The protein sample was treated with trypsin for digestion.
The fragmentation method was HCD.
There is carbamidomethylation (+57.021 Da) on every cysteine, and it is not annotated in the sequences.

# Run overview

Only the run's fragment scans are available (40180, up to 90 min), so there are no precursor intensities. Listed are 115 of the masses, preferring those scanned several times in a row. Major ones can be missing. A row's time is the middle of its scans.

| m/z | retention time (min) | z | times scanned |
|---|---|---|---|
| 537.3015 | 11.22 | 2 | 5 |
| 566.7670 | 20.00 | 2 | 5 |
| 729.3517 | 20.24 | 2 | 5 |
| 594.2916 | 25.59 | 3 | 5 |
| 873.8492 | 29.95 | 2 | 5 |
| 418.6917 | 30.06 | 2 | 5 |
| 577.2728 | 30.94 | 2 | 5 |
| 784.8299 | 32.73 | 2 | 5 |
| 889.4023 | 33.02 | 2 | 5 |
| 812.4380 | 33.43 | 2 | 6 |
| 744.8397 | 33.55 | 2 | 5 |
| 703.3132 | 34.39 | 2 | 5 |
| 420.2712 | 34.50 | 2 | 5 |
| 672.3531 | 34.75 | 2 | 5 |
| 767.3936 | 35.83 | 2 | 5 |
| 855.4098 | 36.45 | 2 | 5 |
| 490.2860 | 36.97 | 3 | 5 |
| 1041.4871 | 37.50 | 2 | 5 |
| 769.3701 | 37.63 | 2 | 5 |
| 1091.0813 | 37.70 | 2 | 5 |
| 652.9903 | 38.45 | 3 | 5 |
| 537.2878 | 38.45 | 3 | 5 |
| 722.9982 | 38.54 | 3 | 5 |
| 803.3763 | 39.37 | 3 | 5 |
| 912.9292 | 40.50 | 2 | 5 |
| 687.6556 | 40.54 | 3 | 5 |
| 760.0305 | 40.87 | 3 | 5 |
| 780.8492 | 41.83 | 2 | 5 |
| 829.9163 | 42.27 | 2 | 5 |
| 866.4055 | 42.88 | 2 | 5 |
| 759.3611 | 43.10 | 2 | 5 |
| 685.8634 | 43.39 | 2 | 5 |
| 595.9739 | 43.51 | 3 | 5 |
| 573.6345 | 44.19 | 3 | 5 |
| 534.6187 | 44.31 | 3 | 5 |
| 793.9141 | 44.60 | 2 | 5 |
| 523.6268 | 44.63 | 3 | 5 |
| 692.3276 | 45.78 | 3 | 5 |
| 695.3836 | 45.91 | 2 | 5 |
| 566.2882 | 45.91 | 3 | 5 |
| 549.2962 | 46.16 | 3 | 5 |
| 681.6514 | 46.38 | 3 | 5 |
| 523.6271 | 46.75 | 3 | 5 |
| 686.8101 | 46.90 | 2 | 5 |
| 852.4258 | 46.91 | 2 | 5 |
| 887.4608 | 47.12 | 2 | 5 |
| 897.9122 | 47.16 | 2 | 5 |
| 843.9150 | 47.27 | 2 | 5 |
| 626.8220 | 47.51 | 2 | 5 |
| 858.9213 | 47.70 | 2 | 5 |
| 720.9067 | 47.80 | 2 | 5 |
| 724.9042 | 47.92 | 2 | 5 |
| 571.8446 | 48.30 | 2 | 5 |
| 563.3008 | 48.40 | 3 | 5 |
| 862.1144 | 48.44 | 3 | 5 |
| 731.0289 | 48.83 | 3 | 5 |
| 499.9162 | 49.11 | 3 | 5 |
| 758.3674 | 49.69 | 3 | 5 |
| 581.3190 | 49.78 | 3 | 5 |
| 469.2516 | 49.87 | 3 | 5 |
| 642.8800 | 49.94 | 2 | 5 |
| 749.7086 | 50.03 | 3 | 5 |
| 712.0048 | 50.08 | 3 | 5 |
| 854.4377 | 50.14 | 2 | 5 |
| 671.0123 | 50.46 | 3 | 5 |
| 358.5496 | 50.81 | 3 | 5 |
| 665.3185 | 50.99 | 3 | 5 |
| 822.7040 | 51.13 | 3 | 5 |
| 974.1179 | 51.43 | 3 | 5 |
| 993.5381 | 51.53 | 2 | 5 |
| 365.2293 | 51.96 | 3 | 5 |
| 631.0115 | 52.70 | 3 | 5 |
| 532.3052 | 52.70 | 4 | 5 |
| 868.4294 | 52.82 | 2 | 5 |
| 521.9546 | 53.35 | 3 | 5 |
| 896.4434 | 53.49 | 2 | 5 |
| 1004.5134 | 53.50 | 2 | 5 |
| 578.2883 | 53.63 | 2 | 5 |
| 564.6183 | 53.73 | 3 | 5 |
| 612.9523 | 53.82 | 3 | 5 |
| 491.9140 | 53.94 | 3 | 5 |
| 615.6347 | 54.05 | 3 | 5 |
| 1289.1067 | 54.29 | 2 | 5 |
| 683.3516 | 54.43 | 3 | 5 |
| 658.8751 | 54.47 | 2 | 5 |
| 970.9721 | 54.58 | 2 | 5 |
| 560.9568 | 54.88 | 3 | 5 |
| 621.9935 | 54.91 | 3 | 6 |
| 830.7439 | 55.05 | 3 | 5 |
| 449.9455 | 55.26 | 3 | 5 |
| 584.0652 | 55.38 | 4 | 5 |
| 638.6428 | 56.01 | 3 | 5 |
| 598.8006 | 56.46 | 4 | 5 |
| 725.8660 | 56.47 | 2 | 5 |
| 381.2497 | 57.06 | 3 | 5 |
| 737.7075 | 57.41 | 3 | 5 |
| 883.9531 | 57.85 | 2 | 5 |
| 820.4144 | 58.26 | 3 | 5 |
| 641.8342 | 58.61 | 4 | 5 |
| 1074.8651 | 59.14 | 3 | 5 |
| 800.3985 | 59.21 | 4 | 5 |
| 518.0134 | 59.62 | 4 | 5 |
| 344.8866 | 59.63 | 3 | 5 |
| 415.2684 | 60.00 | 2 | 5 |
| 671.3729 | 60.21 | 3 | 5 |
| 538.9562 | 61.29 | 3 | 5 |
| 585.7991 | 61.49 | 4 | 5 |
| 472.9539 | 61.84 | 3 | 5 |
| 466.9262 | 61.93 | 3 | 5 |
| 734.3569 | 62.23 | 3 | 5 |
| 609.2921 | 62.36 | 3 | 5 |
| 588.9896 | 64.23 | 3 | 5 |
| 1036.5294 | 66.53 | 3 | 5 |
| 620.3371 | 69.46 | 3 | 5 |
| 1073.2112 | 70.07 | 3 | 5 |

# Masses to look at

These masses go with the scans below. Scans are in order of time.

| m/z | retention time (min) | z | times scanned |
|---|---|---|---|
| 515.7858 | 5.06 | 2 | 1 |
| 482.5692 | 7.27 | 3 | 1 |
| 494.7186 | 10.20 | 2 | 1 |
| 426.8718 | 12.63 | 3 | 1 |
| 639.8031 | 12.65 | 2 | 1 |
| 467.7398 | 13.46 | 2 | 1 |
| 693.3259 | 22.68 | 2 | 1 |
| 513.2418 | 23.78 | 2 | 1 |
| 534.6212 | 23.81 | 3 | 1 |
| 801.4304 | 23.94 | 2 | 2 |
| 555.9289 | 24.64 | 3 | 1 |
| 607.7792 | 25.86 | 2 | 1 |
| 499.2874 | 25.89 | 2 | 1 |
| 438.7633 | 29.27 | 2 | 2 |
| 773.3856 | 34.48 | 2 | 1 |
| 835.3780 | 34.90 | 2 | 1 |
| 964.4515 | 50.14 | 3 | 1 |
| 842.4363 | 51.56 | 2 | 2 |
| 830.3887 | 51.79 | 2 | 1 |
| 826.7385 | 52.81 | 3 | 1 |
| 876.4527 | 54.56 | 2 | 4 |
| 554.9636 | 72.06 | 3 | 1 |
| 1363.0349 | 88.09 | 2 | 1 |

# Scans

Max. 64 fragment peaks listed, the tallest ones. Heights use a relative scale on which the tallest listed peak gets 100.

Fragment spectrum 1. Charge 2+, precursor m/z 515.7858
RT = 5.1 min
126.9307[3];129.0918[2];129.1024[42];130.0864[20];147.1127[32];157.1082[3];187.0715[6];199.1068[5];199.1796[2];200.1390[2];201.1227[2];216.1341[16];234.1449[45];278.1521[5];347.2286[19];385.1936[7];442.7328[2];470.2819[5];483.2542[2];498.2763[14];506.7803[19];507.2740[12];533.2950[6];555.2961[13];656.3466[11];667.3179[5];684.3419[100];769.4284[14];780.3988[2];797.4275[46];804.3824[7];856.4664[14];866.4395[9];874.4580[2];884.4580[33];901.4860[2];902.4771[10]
Peptide matches:
1) RNNIGELSK	very high
Annotation: 684.3419 (b6+), 797.4275 (b7+), 234.1449 (y2+), 129.1024 (y1-H2O+), 884.4580 (b8+), 147.1127 (y1+), 130.0864 (y1-NH3+), 506.7803 (precursor-H2O++), 347.2286 (y3+), 216.1341 (y2-H2O+), 498.2763 (b4+), 856.4664 (a8+), 769.4284 (a7+), 555.2961 (b5+), 507.2740 (precursor-NH3++), 656.3466 (a6+), 866.4395 (b8-H2O+), 385.1936 (b3+), 187.0715 (internal-GE), 533.2950 (y5+), 667.3179 (b6-NH3+), 278.1521 (b5++), 470.2819 (a4+), 874.4580 (y8+), 780.3988 (b7-NH3+), 442.7328 (b8++), 201.1227 (internal-LS)

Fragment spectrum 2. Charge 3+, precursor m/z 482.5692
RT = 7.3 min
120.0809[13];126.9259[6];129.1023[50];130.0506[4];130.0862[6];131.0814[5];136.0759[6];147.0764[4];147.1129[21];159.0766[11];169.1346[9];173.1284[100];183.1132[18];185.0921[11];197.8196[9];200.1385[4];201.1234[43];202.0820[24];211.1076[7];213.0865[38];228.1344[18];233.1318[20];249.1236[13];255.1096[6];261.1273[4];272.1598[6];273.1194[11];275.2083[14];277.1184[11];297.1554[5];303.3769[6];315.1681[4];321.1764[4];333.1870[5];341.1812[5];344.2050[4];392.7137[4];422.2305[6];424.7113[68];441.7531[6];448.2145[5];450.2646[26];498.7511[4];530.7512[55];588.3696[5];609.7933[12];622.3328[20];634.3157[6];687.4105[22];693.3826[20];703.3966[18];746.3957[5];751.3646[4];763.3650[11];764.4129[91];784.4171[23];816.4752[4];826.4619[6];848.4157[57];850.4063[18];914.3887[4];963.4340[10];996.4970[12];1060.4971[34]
Peptide matches:
1) INSAPDPEEAM[Oxidation]KK	very high
Annotation: 424.7113 (y7++), 848.4157 (y7+), 530.7512 (y9++), 129.1023 (y1-H2O+), 1060.4971 (y9+), 784.4171 (y7-CH4SO+), 147.1129 (y1+), 622.3328 (y5+), 228.1344 (b2+), 275.2083 (y2+), 996.4970 (y9-CH4SO+), 609.7933 (y11++), 273.1194 (internal-NSA), 963.4340 (y8+), 211.1076 (b2-NH3+), 130.0862 (y1-NH3+), 255.1096 (internal-NSA-H2O), 297.1554 (b3-H2O+), 392.7137 (y7-CH4SO++), 498.7511 (y9-CH4SO++), 315.1681 (b3+), 751.3646 (y6+), 200.1385 (a2+)

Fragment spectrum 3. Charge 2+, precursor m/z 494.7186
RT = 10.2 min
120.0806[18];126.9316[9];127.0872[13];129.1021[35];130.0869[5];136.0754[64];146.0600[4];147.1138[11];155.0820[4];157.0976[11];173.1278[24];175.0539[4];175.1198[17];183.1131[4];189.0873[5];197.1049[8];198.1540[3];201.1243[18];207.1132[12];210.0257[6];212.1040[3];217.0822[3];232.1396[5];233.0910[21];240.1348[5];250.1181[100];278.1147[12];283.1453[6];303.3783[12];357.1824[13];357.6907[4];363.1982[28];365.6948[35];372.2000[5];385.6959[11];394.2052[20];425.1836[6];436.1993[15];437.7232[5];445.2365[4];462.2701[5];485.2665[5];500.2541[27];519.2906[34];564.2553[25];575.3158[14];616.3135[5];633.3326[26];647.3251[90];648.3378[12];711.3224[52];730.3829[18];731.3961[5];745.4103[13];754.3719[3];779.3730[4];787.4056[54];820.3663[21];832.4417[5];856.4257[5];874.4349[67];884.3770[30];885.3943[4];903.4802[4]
Peptide matches:
1) NYFQNM[Oxidation]R	low
Annotation: 250.1181 (a2+), 647.3251 (y5-CH4SO+), 136.0754 (imm. Y), 711.3224 (y5+), 564.2553 (y4+), 120.0806 (imm. F), 175.1198 (y1+), 436.1993 (y3+), 278.1147 (b2+), 425.1836 (b3+), 372.2000 (y3-CH4SO+)

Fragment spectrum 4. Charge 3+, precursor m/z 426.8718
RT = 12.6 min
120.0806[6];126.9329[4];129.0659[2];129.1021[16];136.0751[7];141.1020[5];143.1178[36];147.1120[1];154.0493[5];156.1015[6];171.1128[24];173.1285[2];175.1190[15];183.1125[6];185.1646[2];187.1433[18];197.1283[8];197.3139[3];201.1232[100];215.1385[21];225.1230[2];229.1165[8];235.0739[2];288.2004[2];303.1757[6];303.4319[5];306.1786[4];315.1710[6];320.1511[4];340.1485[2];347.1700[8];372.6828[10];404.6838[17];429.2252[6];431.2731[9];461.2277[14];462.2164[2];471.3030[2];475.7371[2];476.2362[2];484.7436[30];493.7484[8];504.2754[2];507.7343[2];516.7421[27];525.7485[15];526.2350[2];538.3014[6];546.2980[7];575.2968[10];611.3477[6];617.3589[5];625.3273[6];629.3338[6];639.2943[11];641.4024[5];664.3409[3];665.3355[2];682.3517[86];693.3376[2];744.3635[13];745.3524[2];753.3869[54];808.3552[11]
Peptide matches:
1) DIEIDM[Oxidation]DKQR	very high
Annotation: 201.1232 (a2+), 516.7421 (y8-H2O++), 404.6838 (y6++), 525.7485 (y8++), 175.1190 (y1+), 461.2277 (y7++), 744.3635 (y6-CH4SO+), 808.3552 (y6+), 372.6828 (y6-CH4SO++), 431.2731 (y3+), 229.1165 (b2+), 493.7484 (y8-CH4SO++), 347.1700 (y5++), 546.2980 (y4+), 315.1710 (y5-CH4SO++), 303.1757 (y2+), 429.2252 (y7-CH4SO++), 629.3338 (y5-CH4SO+), 693.3376 (y5+), 340.1485 (b3-H2O+)

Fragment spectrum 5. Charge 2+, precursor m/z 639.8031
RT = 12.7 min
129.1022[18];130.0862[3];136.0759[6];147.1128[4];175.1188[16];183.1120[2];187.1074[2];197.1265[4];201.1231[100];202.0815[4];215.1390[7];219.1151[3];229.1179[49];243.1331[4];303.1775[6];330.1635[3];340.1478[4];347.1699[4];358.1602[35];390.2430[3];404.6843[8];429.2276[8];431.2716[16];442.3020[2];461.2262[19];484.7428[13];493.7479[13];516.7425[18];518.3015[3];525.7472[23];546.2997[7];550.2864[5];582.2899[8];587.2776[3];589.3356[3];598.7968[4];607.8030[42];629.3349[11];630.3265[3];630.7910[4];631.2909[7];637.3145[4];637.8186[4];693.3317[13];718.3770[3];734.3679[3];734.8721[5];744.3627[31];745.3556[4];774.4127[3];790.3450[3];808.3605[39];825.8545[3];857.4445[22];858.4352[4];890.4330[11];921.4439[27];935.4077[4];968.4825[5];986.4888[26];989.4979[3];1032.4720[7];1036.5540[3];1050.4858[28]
The same neutral mass as scan 4, at another charge and at about the same time. The peaks in common include scan 4's y3+, y4+, y5+, y5++, y6+, y6++, y7++ and y8++.
Peptide matches:
1) DIEIDM[Oxidation]DKQR	very high
Annotation: 201.1231 (a2+), 229.1179 (b2+), 607.8030 (precursor-CH4SO++), 808.3605 (y6+), 358.1602 (b3+), 744.3627 (y6-CH4SO+), 1050.4858 (y8+), 921.4439 (y7+), 986.4888 (y8-CH4SO+), 525.7472 (y8++), 857.4445 (y7-CH4SO+), 461.2262 (y7++), 516.7425 (y8-H2O++), 175.1188 (y1+), 431.2716 (y3+), 493.7479 (y8-CH4SO++), 693.3317 (y5+), 629.3349 (y5-CH4SO+), 582.2899 (y9++), 404.6843 (y6++), 429.2276 (y7-CH4SO++), 215.1390 (internal-IE-CO), 1032.4720 (y8-H2O+), 546.2997 (y4+), 631.2909 (precursor-NH3++), 303.1775 (y2+), 550.2864 (y9-CH4SO++), 630.7910 (precursor-H2O++), 243.1331 (internal-IE), 340.1478 (b3-H2O+), 347.1699 (y5++), 790.3450 (y6-H2O+), 330.1635 (a3+)

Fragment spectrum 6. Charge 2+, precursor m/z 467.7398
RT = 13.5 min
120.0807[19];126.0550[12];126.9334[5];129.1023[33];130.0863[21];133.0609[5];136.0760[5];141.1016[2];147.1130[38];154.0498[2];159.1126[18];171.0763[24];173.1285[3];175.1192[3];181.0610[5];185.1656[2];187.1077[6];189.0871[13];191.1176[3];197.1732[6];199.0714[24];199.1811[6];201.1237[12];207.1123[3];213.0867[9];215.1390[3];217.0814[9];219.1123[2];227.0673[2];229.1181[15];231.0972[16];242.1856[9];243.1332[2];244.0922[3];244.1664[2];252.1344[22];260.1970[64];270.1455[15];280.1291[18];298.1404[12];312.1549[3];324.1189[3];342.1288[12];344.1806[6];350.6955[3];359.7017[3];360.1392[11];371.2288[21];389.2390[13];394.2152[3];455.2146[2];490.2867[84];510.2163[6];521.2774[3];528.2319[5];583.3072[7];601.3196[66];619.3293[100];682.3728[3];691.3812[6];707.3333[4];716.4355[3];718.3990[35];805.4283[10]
Peptide matches:
1) ESVETELK	very high
Annotation: 619.3293 (y5+), 490.2867 (y4+), 601.3196 (y5-H2O+), 260.1970 (y2+), 147.1130 (y1+), 718.3990 (y6+), 129.1023 (y1-H2O+), 199.0714 (b2-H2O+), 371.2288 (y3-H2O+), 130.0863 (y1-NH3+), 159.1126 (internal-SV-CO), 231.0972 (internal-ET), 229.1181 (internal-VE), 189.0871 (a2+), 389.2390 (y3+), 201.1237 (internal-VE-CO), 298.1404 (b3-H2O+), 342.1288 (internal-ETE-H2O), 360.1392 (internal-ETE), 805.4283 (y7+), 213.0867 (internal-ET-H2O), 217.0814 (b2+), 242.1856 (y2-H2O+), 187.1077 (internal-SV), 344.1806 (internal-TEL), 528.2319 (b5-H2O+), 359.7017 (y6++), 350.6955 (y6-H2O++), 215.1390 (internal-EL-CO), 394.2152 (y7-H2O++), 243.1332 (internal-EL)

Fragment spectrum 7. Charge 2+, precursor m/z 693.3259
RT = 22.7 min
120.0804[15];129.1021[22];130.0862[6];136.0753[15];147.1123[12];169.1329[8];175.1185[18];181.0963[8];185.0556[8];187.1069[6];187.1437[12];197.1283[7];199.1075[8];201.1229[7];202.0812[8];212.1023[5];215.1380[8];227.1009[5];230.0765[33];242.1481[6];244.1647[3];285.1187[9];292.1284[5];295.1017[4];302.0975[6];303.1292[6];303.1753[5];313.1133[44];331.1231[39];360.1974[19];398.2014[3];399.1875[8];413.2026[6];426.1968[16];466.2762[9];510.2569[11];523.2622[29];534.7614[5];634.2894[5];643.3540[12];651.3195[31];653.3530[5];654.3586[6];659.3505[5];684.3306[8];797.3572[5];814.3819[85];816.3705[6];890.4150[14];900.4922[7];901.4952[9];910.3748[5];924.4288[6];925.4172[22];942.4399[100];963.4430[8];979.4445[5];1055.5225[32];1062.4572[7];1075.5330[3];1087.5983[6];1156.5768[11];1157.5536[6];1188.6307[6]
Peptide matches:
1) DNTLQYQYGQR	very high
Annotation: 942.4399 (y7+), 814.3819 (y6+), 313.1133 (b3-H2O+), 331.1231 (b3+), 230.0765 (b2+), 1055.5225 (y8+), 651.3195 (y5+), 523.2622 (y4+), 925.4172 (y7-NH3+), 360.1974 (y3+), 175.1185 (y1+), 426.1968 (b4-H2O+), 136.0753 (imm. Y), 187.1437 (internal-TL-CO), 1156.5768 (y9+), 215.1380 (internal-TL), 202.0812 (a2+), 197.1283 (internal-TL-H2O), 303.1292 (a3+), 242.1481 (internal-LQ), 634.2894 (y5-NH3+), 797.3572 (y6-NH3+), 292.1284 (internal-QY), 303.1753 (y2+)

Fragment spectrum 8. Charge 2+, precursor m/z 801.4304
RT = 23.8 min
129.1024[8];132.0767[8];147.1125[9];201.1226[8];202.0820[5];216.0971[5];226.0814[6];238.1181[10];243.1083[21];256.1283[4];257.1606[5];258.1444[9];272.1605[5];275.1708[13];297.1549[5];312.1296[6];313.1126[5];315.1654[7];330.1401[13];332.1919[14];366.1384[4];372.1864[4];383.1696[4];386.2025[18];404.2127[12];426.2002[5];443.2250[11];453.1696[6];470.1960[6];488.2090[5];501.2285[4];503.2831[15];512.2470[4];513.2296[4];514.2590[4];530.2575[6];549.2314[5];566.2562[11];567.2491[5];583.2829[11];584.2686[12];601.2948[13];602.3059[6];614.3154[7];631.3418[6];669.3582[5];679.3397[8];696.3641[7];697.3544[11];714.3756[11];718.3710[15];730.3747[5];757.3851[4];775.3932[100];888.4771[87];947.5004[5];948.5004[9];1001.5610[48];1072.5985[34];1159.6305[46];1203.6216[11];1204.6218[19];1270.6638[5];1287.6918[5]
Peptide matches:
1) LSNQSAIIGSQVEQK	very high
Annotation: 775.3932 (y7+), 888.4771 (y8+), 1001.5610 (y9+), 1159.6305 (y11+), 1072.5985 (y10+), 243.1083 (internal-NQ), 386.2025 (y3-H2O+), 718.3710 (y6+), 503.2831 (y4+), 601.2948 (b6+), 275.1708 (y2+), 330.1401 (internal-SNQ), 584.2686 (b6-NH3+), 404.2127 (y3+), 697.3544 (b7-NH3+), 443.2250 (b4+), 714.3756 (b7+), 583.2829 (b6-H2O+), 147.1125 (y1+), 258.1444 (y2-NH3+), 201.1226 (b2+), 129.1024 (y1-H2O+), 614.3154 (y5-NH3+), 696.3641 (b7-H2O+), 315.1654 (b3+), 530.2575 (b5+), 312.1296 (internal-SNQ-H2O), 631.3418 (y5+), 1287.6918 (y12+), 257.1606 (y2-H2O+), 297.1549 (b3-H2O+), 1270.6638 (y12-NH3+), 202.0820 (internal-SN), 216.0971 (internal-QS), 426.2002 (b4-NH3+), 272.1605 (internal-SAI), 372.1864 (internal-GSQV), 512.2470 (b5-H2O+), 757.3851 (y7-H2O+), 513.2296 (b5-NH3+)

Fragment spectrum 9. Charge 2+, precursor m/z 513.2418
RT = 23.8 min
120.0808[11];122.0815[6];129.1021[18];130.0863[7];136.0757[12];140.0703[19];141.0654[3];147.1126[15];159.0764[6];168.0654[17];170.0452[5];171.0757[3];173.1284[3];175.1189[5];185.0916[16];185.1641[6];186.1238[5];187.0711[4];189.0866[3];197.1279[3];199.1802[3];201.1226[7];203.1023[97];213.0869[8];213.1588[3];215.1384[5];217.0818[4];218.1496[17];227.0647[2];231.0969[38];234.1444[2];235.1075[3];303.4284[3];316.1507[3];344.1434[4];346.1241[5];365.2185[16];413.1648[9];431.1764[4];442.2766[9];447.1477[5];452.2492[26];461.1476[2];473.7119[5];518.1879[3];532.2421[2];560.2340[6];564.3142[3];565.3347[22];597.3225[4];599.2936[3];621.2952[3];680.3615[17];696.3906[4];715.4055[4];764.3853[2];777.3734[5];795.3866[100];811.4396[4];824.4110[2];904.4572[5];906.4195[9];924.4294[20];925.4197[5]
Peptide matches:
1) TEDDLSFAK	very high
Annotation: 795.3866 (y7+), 203.1023 (a2+), 231.0969 (b2+), 452.2492 (y4+), 565.3347 (y5+), 924.4294 (y8+), 129.1021 (y1-H2O+), 680.3615 (y6+), 218.1496 (y2+), 365.2185 (y3+), 147.1126 (y1+), 120.0808 (imm. F), 906.4195 (y8-H2O+), 213.0869 (b2-H2O+), 130.0863 (y1-NH3+), 201.1226 (y2-NH3+), 346.1241 (b3+), 777.3734 (y7-H2O+), 431.1764 (internal-DDLS), 344.1434 (internal-DDL), 235.1075 (internal-SF), 316.1507 (internal-DLS), 461.1476 (b4+)

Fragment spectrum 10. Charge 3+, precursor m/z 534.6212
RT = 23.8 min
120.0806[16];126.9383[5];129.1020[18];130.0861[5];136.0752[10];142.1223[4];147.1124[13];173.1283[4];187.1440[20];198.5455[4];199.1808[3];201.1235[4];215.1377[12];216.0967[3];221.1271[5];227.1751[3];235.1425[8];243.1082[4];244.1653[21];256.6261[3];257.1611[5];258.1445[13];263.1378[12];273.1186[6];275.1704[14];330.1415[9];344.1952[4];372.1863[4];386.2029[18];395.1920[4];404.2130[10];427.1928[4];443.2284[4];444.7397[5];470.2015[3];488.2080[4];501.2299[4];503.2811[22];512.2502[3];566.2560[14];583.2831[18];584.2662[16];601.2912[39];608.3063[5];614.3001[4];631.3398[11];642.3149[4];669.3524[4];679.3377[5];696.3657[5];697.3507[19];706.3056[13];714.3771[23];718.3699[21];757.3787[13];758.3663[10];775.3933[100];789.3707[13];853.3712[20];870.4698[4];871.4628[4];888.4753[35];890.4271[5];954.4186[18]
The same neutral mass as scan 8, at another charge and at about the same time. Shared peaks include that scan's y1+, y2+, y3+, y4+, y5+, y6+, y7+ and y8+.
Peptide matches:
1) LSNQSAIIGSQVEQK	very high
Annotation: 775.3933 (y7+), 601.2912 (b6+), 888.4753 (y8+), 714.3771 (b7+), 503.2811 (y4+), 718.3699 (y6+), 697.3507 (b7-NH3+), 386.2029 (y3-H2O+), 583.2831 (b6-H2O+), 129.1020 (y1-H2O+), 584.2662 (b6-NH3+), 275.1704 (y2+), 147.1124 (y1+), 258.1445 (y2-NH3+), 757.3787 (y7-H2O+), 631.3398 (y5+), 404.2130 (y3+), 758.3663 (y7-NH3+), 330.1415 (internal-SNQ), 273.1186 (internal-GSQ), 257.1611 (y2-H2O+), 696.3657 (b7-H2O+), 130.0861 (y1-NH3+), 444.7397 (y8++), 243.1082 (internal-NQ), 173.1283 (a2+), 201.1235 (b2+), 372.1863 (internal-GSQV), 443.2284 (b4+), 870.4698 (y8-H2O+), 512.2502 (b5-H2O+), 227.1751 (internal-II), 216.0967 (internal-QS), 199.1808 (internal-II-CO)

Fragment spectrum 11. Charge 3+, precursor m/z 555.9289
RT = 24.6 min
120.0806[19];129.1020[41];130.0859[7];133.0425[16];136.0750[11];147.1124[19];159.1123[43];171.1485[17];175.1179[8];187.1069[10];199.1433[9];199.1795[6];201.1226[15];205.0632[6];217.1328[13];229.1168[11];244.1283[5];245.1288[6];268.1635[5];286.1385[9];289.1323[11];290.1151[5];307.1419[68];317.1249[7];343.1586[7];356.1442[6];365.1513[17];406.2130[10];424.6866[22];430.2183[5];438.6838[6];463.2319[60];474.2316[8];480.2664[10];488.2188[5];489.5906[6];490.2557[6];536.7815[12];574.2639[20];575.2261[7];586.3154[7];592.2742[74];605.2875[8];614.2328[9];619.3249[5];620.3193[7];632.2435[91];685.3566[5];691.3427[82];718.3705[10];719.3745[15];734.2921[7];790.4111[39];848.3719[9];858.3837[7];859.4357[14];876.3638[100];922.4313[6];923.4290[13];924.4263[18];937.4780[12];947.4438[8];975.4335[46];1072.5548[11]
Peptide matches:
1) KCDGGGGPFVVEGVCK	very high
Annotation: 876.3638 (b9+), 632.2435 (b7+), 691.3427 (y6+), 592.2742 (y5+), 307.1419 (y2+), 463.2319 (y4+), 975.4335 (b10+), 129.1020 (y1-H2O+), 790.4111 (y7+), 574.2639 (y5-H2O+), 147.1124 (y1+), 120.0806 (imm. F), 365.1513 (b8++), 171.1485 (internal-VV-CO), 133.0425 (imm. C(cam)), 201.1226 (internal-VE-CO), 217.1328 (internal-PF-CO), 937.4780 (y8+), 289.1323 (b2+), 229.1168 (internal-VE), 406.2130 (y3+), 286.1385 (internal-VEG), 614.2328 (b7-H2O+), 848.3719 (a9+), 199.1433 (internal-VV), 947.4438 (a10+), 575.2261 (b6+), 130.0859 (y1-NH3+), 317.1249 (internal-GVC), 245.1288 (internal-PF), 356.1442 (b8-H2O++), 438.6838 (b9++), 290.1151 (y2-NH3+), 488.2188 (b10++)

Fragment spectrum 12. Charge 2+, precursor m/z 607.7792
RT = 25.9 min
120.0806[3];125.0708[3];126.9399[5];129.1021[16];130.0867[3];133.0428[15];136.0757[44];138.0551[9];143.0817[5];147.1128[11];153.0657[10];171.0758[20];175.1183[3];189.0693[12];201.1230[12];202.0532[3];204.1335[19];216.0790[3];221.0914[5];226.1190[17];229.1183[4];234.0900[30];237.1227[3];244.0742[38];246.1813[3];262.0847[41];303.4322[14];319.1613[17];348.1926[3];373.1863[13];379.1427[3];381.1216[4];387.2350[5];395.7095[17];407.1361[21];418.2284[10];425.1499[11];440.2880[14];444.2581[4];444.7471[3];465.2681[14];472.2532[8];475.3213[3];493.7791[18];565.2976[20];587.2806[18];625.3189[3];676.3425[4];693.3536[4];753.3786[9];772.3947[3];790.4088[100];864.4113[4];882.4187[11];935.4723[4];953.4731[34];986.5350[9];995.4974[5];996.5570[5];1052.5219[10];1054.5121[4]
Peptide matches:
1) CTYPQFVDGK	very high
Annotation: 790.4088 (y7+), 136.0757 (imm. Y), 262.0847 (b2+), 244.0742 (b2-H2O+), 953.4731 (y8+), 234.0900 (a2+), 407.1361 (b3-H2O+), 565.2976 (y5+), 204.1335 (y2+), 587.2806 (internal-PQFVD), 226.1190 (internal-PQ), 319.1613 (y3+), 395.7095 (y7++), 129.1021 (y1-H2O+), 133.0428 (a1+), 373.1863 (internal-PQF), 147.1128 (y1+), 425.1499 (b3+), 418.2284 (y4+), 472.2532 (internal-PQFV), 935.4723 (y8-H2O+), 1054.5121 (y9+), 693.3536 (y6+), 120.0806 (imm. F), 772.3947 (y7-H2O+), 130.0867 (y1-NH3+)

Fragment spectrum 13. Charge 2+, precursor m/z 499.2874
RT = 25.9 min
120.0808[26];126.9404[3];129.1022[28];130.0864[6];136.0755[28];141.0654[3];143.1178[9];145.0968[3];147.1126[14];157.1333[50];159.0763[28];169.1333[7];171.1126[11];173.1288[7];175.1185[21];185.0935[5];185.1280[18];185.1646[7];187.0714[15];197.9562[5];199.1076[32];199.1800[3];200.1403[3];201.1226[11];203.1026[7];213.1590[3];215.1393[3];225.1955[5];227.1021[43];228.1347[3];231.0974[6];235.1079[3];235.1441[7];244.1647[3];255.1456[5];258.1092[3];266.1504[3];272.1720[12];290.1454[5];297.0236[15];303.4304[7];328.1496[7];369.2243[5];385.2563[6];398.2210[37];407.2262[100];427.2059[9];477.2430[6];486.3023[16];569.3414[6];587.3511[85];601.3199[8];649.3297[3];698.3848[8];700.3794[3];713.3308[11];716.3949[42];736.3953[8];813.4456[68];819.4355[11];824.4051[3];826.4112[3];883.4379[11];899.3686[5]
Peptide matches:
1) ALPETTLPR	very high
Annotation: 407.2262 (y7++), 587.3511 (y5+), 813.4456 (y7+), 157.1333 (a2+), 227.1021 (internal-PE), 716.3949 (y6+), 398.2210 (y7-H2O++), 199.1076 (internal-PE-CO), 175.1185 (y1+), 185.1280 (b2+), 486.3023 (y4+), 272.1720 (y2+), 698.3848 (y6-H2O+), 235.1441 (y4-NH3++), 203.1026 (internal-TT), 328.1496 (internal-PET), 231.0974 (internal-ET), 569.3414 (y5-H2O+), 385.2563 (y3+), 255.1456 (y2-NH3+), 185.0935 (internal-TT-H2O), 215.1393 (internal-TL)

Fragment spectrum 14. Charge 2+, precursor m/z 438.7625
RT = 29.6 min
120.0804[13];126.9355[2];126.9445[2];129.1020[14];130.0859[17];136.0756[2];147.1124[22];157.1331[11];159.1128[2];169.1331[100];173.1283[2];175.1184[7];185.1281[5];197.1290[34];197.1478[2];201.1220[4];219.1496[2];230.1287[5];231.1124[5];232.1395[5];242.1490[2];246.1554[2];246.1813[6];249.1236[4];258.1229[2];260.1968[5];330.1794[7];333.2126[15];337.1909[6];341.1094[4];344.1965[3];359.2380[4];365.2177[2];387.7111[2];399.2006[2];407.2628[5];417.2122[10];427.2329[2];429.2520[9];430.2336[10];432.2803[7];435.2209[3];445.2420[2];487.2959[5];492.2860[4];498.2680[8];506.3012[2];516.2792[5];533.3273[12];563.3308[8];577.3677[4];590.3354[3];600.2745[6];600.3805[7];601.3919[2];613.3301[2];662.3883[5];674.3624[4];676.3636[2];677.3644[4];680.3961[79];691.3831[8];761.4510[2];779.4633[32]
Peptide matches:
1) PVFTVSVK	very high
Annotation: 169.1331 (a2+), 680.3961 (y6+), 197.1290 (b2+), 779.4633 (y7+), 147.1124 (y1+), 130.0859 (y1-NH3+), 333.2126 (y3+), 129.1020 (y1-H2O+), 120.0804 (imm. F), 533.3273 (y5+), 432.2803 (y4+), 246.1813 (y2+), 231.1124 (internal-FT-H2O), 662.3883 (y6-H2O+), 249.1236 (internal-FT), 201.1220 (internal-TV), 435.2209 (internal-FTVS), 344.1965 (b3+), 427.2329 (b4-H2O+), 613.3301 (b6-H2O+), 173.1283 (internal-TV-CO), 445.2420 (b4+), 761.4510 (y7-H2O+)

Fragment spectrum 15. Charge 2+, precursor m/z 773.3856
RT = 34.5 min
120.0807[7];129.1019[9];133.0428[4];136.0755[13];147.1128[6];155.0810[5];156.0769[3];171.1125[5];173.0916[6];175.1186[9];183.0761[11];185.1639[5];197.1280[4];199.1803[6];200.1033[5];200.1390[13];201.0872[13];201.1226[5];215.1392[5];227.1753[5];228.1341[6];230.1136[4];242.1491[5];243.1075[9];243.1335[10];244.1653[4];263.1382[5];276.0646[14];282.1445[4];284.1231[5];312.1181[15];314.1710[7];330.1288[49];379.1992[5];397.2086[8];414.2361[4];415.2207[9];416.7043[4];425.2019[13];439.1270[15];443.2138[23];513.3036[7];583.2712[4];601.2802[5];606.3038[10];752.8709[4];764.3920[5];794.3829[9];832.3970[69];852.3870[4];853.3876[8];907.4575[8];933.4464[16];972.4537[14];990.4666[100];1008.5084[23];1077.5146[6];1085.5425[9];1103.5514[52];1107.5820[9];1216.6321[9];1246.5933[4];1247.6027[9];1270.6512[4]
Peptide matches:
1) EAEIIGTPEGTCLR	very high
Annotation: 990.4666 (y9+), 832.3970 (y7+), 1103.5514 (y10+), 330.1288 (b3+), 443.2138 (b4+), 933.4464 (y8+), 312.1181 (b3-H2O+), 972.4537 (y9-H2O+), 201.0872 (b2+), 425.2019 (b4-H2O+), 183.0761 (b2-H2O+), 606.3038 (y5+), 243.1335 (internal-EI), 175.1186 (y1+), 415.2207 (a4+), 1085.5425 (y10-H2O+), 1216.6321 (y11+), 314.1710 (internal-AEI), 199.1803 (internal-II-CO), 173.0916 (a2+), 215.1392 (internal-EI-CO), 227.1753 (internal-II), 171.1125 (internal-IG), 284.1231 (internal-PEG), 416.7043 (y7++), 133.0428 (imm. C(cam))

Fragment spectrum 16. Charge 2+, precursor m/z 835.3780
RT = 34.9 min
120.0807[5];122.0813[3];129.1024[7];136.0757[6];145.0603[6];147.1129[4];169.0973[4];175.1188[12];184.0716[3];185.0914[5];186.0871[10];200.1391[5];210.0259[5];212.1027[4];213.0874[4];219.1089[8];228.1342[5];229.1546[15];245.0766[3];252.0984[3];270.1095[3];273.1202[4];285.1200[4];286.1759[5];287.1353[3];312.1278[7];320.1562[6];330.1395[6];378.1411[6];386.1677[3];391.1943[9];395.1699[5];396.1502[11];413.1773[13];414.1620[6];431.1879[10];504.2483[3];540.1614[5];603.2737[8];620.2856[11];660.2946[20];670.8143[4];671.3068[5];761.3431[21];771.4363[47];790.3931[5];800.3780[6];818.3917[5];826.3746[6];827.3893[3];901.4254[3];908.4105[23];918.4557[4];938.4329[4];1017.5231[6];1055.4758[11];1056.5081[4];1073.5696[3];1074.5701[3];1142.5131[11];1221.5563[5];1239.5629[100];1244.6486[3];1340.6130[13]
Peptide matches:
1) GSGQTPSFFTGPDTDR	very high
Annotation: 1239.5629 (y11+), 908.4105 (y8+), 761.3431 (y7+), 660.2946 (y6+), 1340.6130 (y12+), 413.1773 (b5-H2O+), 175.1188 (y1+), 1142.5131 (y10+), 1055.4758 (y9+), 620.2856 (y11++), 431.1879 (b5+), 186.0871 (internal-GQ), 391.1943 (y3+), 603.2737 (y5+), 312.1278 (b4-H2O+), 414.1620 (b5-NH3+), 145.0603 (b2+), 826.3746 (precursor-H2O++), 330.1395 (b4+), 120.0807 (imm. F), 185.0914 (internal-PS), 1221.5563 (y11-H2O+), 273.1202 (y2-NH3+), 670.8143 (y12++), 213.0874 (internal-PD), 184.0716 (b3-H2O+), 287.1353 (internal-GQT), 270.1095 (internal-GPD)

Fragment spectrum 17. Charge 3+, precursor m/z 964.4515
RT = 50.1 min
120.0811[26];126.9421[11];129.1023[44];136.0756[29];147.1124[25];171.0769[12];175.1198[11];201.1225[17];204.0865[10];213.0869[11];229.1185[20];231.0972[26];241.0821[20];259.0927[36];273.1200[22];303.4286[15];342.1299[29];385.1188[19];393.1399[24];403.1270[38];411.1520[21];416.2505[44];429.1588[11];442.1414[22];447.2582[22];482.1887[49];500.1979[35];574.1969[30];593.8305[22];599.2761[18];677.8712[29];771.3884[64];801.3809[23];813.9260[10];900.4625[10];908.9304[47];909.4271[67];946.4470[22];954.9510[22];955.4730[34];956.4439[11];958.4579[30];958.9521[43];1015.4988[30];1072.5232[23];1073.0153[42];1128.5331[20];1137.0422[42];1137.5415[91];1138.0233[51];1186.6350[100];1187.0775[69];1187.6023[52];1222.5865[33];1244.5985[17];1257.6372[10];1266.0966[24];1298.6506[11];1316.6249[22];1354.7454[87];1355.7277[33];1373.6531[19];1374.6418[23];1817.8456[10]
Peptide matches:
1) EETSAVEDLVSEQ[Deamidated]VESEEKPEEPATK via the M+1 peak	high
Annotation: 1137.5415 (y20++), 1187.0775 (y21++), 909.4271 (y16++), 771.3884 (y7+), 129.1023 (y1-H2O+), 416.2505 (y4+), 958.9521 (y17++), 1073.0153 (y19++), 259.0927 (b2+), 500.1979 (b5-H2O+), 1222.5865 (y22++), 1015.4988 (y18++), 342.1299 (b3-H2O+), 231.0972 (a2+), 147.1124 (y1+), 1266.0966 (y23++), 801.3809 (y14++), 1316.6249 (y24++), 241.0821 (b2-H2O+), 229.1185 (internal-VE), 1128.5331 (y20-H2O++), 1373.6531 (y12+), 599.2761 (b6-H2O+), 1244.5985 (y11+), 201.1225 (internal-VE-CO), 429.1588 (b4-H2O+), 1817.8456 (y16+)

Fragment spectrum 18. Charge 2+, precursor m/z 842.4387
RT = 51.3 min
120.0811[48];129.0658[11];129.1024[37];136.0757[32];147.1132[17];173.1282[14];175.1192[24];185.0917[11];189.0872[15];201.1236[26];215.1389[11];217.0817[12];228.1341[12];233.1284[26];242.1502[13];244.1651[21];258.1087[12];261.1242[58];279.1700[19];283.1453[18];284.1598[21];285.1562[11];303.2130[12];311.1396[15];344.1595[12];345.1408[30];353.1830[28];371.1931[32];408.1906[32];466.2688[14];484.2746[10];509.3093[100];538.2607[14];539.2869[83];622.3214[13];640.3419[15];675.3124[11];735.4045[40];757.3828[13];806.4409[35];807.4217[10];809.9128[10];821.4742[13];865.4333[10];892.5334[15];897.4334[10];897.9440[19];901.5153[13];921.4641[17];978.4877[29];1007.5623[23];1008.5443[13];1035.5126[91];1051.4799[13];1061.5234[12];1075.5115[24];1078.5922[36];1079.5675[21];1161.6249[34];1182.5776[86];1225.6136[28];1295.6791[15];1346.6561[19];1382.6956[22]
Peptide matches:
1) TSISLFGGDAPEPPAPK	high
Annotation: 509.3093 (y5+), 1035.5126 (y11+), 1182.5776 (y12+), 120.0811 (imm. F), 735.4045 (y7+), 129.1024 (y1-H2O+), 806.4409 (y8+), 371.1931 (b4-H2O+), 978.4877 (y10+), 1382.6956 (y14+), 244.1651 (y2+), 284.1598 (b3-H2O+), 921.4641 (y9+), 147.1132 (y1+), 189.0872 (b2+), 484.2746 (b5-H2O+)

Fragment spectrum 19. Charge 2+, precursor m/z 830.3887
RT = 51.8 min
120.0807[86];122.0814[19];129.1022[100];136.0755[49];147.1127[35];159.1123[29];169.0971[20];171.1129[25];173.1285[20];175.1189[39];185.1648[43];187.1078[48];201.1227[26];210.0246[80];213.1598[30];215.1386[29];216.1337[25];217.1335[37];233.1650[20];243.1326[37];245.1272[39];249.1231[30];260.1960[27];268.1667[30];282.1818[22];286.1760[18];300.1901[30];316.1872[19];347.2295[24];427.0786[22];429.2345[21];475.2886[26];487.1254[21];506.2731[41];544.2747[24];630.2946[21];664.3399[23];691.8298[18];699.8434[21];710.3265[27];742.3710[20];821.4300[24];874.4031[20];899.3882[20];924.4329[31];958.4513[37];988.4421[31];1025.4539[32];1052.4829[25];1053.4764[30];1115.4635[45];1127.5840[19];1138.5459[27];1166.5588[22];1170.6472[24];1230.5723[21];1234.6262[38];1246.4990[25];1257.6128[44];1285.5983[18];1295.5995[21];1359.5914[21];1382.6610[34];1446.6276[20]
Peptide matches:
1) IVSLMSEYCLCQR via the M+1 peak	very high
Annotation: 136.0755 (imm. Y), 1115.4635 (y8+), 185.1648 (a2+), 175.1189 (y1+), 213.1598 (b2+), 300.1901 (b3+), 1246.4990 (y9+), 282.1818 (b3-H2O+), 1359.5914 (y10+), 899.3882 (y6+), 1446.6276 (y11+), 742.3710 (b7-H2O+)

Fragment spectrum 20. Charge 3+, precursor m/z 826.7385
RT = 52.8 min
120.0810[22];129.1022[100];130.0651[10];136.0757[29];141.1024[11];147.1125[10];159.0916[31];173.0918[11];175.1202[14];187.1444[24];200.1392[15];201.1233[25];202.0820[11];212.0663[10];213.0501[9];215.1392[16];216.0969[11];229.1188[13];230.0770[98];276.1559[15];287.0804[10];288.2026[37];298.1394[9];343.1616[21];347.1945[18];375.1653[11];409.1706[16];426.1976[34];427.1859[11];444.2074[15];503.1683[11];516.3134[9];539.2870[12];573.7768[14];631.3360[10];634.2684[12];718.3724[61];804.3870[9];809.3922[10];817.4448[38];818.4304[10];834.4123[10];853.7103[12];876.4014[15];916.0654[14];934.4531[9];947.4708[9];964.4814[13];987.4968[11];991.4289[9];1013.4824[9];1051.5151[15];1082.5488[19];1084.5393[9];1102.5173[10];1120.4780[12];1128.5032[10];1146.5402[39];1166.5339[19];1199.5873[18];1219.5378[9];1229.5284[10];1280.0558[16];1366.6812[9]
Peptide matches:
1) VKEEIQQSAADLDSM[Oxidation]VSDIDLR	very high
Annotation: 718.3724 (y6+), 817.4448 (y7+), 288.2026 (y2+), 1166.5339 (y10+), 1199.5873 (b11+), 876.4014 (y16++), 1051.5151 (y9+), 175.1202 (y1+), 964.4814 (y8+), 631.3360 (y5+), 516.3134 (y4+)

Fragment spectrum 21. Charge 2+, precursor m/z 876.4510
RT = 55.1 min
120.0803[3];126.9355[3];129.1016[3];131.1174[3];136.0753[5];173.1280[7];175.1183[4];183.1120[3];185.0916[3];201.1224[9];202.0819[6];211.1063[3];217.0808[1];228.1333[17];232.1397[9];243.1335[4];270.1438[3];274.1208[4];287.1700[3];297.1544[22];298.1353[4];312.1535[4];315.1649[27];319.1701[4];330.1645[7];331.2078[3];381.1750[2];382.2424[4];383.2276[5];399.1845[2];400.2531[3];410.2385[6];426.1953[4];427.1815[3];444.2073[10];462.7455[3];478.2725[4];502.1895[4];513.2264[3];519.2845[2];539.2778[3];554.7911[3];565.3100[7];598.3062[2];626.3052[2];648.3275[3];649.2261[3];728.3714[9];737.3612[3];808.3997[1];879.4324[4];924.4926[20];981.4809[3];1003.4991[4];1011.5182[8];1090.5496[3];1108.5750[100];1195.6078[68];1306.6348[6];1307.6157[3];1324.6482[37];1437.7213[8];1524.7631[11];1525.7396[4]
Peptide matches:
1) INSLESPSPVYSFVGR	very high
Annotation: 1108.5750 (y10+), 1195.6078 (y11+), 1324.6482 (y12+), 315.1649 (b3+), 297.1544 (b3-H2O+), 924.4926 (y8+), 228.1333 (b2+), 1524.7631 (y14+), 444.2073 (internal-NSLE), 232.1397 (y2+), 728.3714 (y6+), 201.1224 (internal-SL), 1437.7213 (y13+), 1011.5182 (y9+), 565.3100 (y5+), 173.1280 (internal-SL-CO), 330.1645 (internal-SLE), 1306.6348 (y12-H2O+), 202.0819 (internal-NS), 410.2385 (b4-H2O+), 136.0753 (imm. Y), 243.1335 (internal-LE), 298.1353 (b3-NH3+), 312.1535 (internal-SLE-H2O), 175.1183 (y1+), 478.2725 (y4+), 287.1700 (a3+), 462.7455 (y8++), 1307.6157 (y12-NH3+), 183.1120 (internal-SL-H2O), 554.7911 (y10++), 211.1063 (b2-NH3+), 120.0803 (imm. F), 539.2778 (b5-H2O+), 331.2078 (y3+), 185.0916 (internal-SP), 598.3062 (y11++), 217.0808 (internal-ES)

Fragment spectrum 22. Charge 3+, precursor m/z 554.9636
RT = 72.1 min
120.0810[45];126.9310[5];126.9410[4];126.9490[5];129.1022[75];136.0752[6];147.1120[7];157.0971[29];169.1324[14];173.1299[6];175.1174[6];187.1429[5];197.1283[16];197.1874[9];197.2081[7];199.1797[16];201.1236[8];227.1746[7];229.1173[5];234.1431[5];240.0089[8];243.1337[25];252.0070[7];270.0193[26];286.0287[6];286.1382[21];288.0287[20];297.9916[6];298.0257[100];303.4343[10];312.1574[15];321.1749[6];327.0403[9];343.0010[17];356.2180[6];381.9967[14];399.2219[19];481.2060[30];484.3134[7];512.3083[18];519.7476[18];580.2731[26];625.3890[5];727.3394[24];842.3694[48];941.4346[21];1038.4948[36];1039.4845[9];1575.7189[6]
Peptide matches:
1) GVELILPVDFVCSSK	very high
Annotation: 129.1022 (a2+), 842.3694 (y7+), 120.0810 (imm. F), 1038.4948 (y9+), 481.2060 (y4+), 157.0971 (b2+), 580.2731 (y5+), 243.1337 (internal-EL), 727.3394 (y6+), 941.4346 (y8+), 286.1382 (b3+), 399.2219 (b4+), 519.7476 (y9++), 512.3083 (b5+), 199.1797 (internal-LI-CO), 197.1283 (internal-PV), 169.1324 (internal-PV-CO), 201.1236 (internal-VE-CO), 484.3134 (a5+), 147.1120 (y1+), 227.1746 (internal-LI), 356.2180 (internal-ELI), 321.1749 (y3+), 625.3890 (b6+), 234.1431 (y2+), 229.1173 (internal-VE)

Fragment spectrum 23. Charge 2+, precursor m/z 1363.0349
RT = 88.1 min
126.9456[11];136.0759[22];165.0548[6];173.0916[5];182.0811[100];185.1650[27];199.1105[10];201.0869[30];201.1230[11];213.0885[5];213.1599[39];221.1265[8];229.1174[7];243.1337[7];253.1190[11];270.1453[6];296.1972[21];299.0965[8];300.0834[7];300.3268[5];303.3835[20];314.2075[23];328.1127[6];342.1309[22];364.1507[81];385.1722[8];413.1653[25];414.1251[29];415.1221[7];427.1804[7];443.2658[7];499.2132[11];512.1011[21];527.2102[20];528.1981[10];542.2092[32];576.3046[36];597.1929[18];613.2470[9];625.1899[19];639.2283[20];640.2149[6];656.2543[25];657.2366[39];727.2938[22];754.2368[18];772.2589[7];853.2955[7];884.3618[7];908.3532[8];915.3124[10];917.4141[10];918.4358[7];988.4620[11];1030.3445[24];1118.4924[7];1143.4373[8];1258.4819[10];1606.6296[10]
Peptide matches: no peptide assigned

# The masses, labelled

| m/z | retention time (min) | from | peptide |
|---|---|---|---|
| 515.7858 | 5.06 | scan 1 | RNNIGELSK |
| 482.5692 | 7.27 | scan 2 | INSAPDPEEAM[Oxidation]KK |
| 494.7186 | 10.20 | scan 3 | NYFQNM[Oxidation]R (only a guess) |
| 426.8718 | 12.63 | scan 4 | DIEIDM[Oxidation]DKQR |
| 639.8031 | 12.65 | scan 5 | DIEIDM[Oxidation]DKQR |
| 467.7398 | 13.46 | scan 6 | ESVETELK |
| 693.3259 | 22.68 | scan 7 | DNTLQYQYGQR |
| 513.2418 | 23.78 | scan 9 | TEDDLSFAK |
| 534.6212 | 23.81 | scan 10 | LSNQSAIIGSQVEQK |
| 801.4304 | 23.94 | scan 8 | LSNQSAIIGSQVEQK |
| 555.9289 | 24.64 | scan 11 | KCDGGGGPFVVEGVCK |
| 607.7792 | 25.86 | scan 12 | CTYPQFVDGK |
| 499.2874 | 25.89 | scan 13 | ALPETTLPR |
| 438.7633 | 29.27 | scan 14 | PVFTVSVK |
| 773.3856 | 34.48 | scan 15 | EAEIIGTPEGTCLR |
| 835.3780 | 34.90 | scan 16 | GSGQTPSFFTGPDTDR |
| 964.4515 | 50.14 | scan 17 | EETSAVEDLVSEQ[Deamidated]VESEEKPEEPATK via the M+1 peak |
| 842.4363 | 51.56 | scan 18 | TSISLFGGDAPEPPAPK |
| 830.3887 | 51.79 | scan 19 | IVSLMSEYCLCQR via the M+1 peak |
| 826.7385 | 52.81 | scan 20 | VKEEIQQSAADLDSM[Oxidation]VSDIDLR |
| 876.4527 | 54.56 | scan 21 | INSLESPSPVYSFVGR |
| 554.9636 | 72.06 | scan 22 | GVELILPVDFVCSSK |
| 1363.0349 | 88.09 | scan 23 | unknown |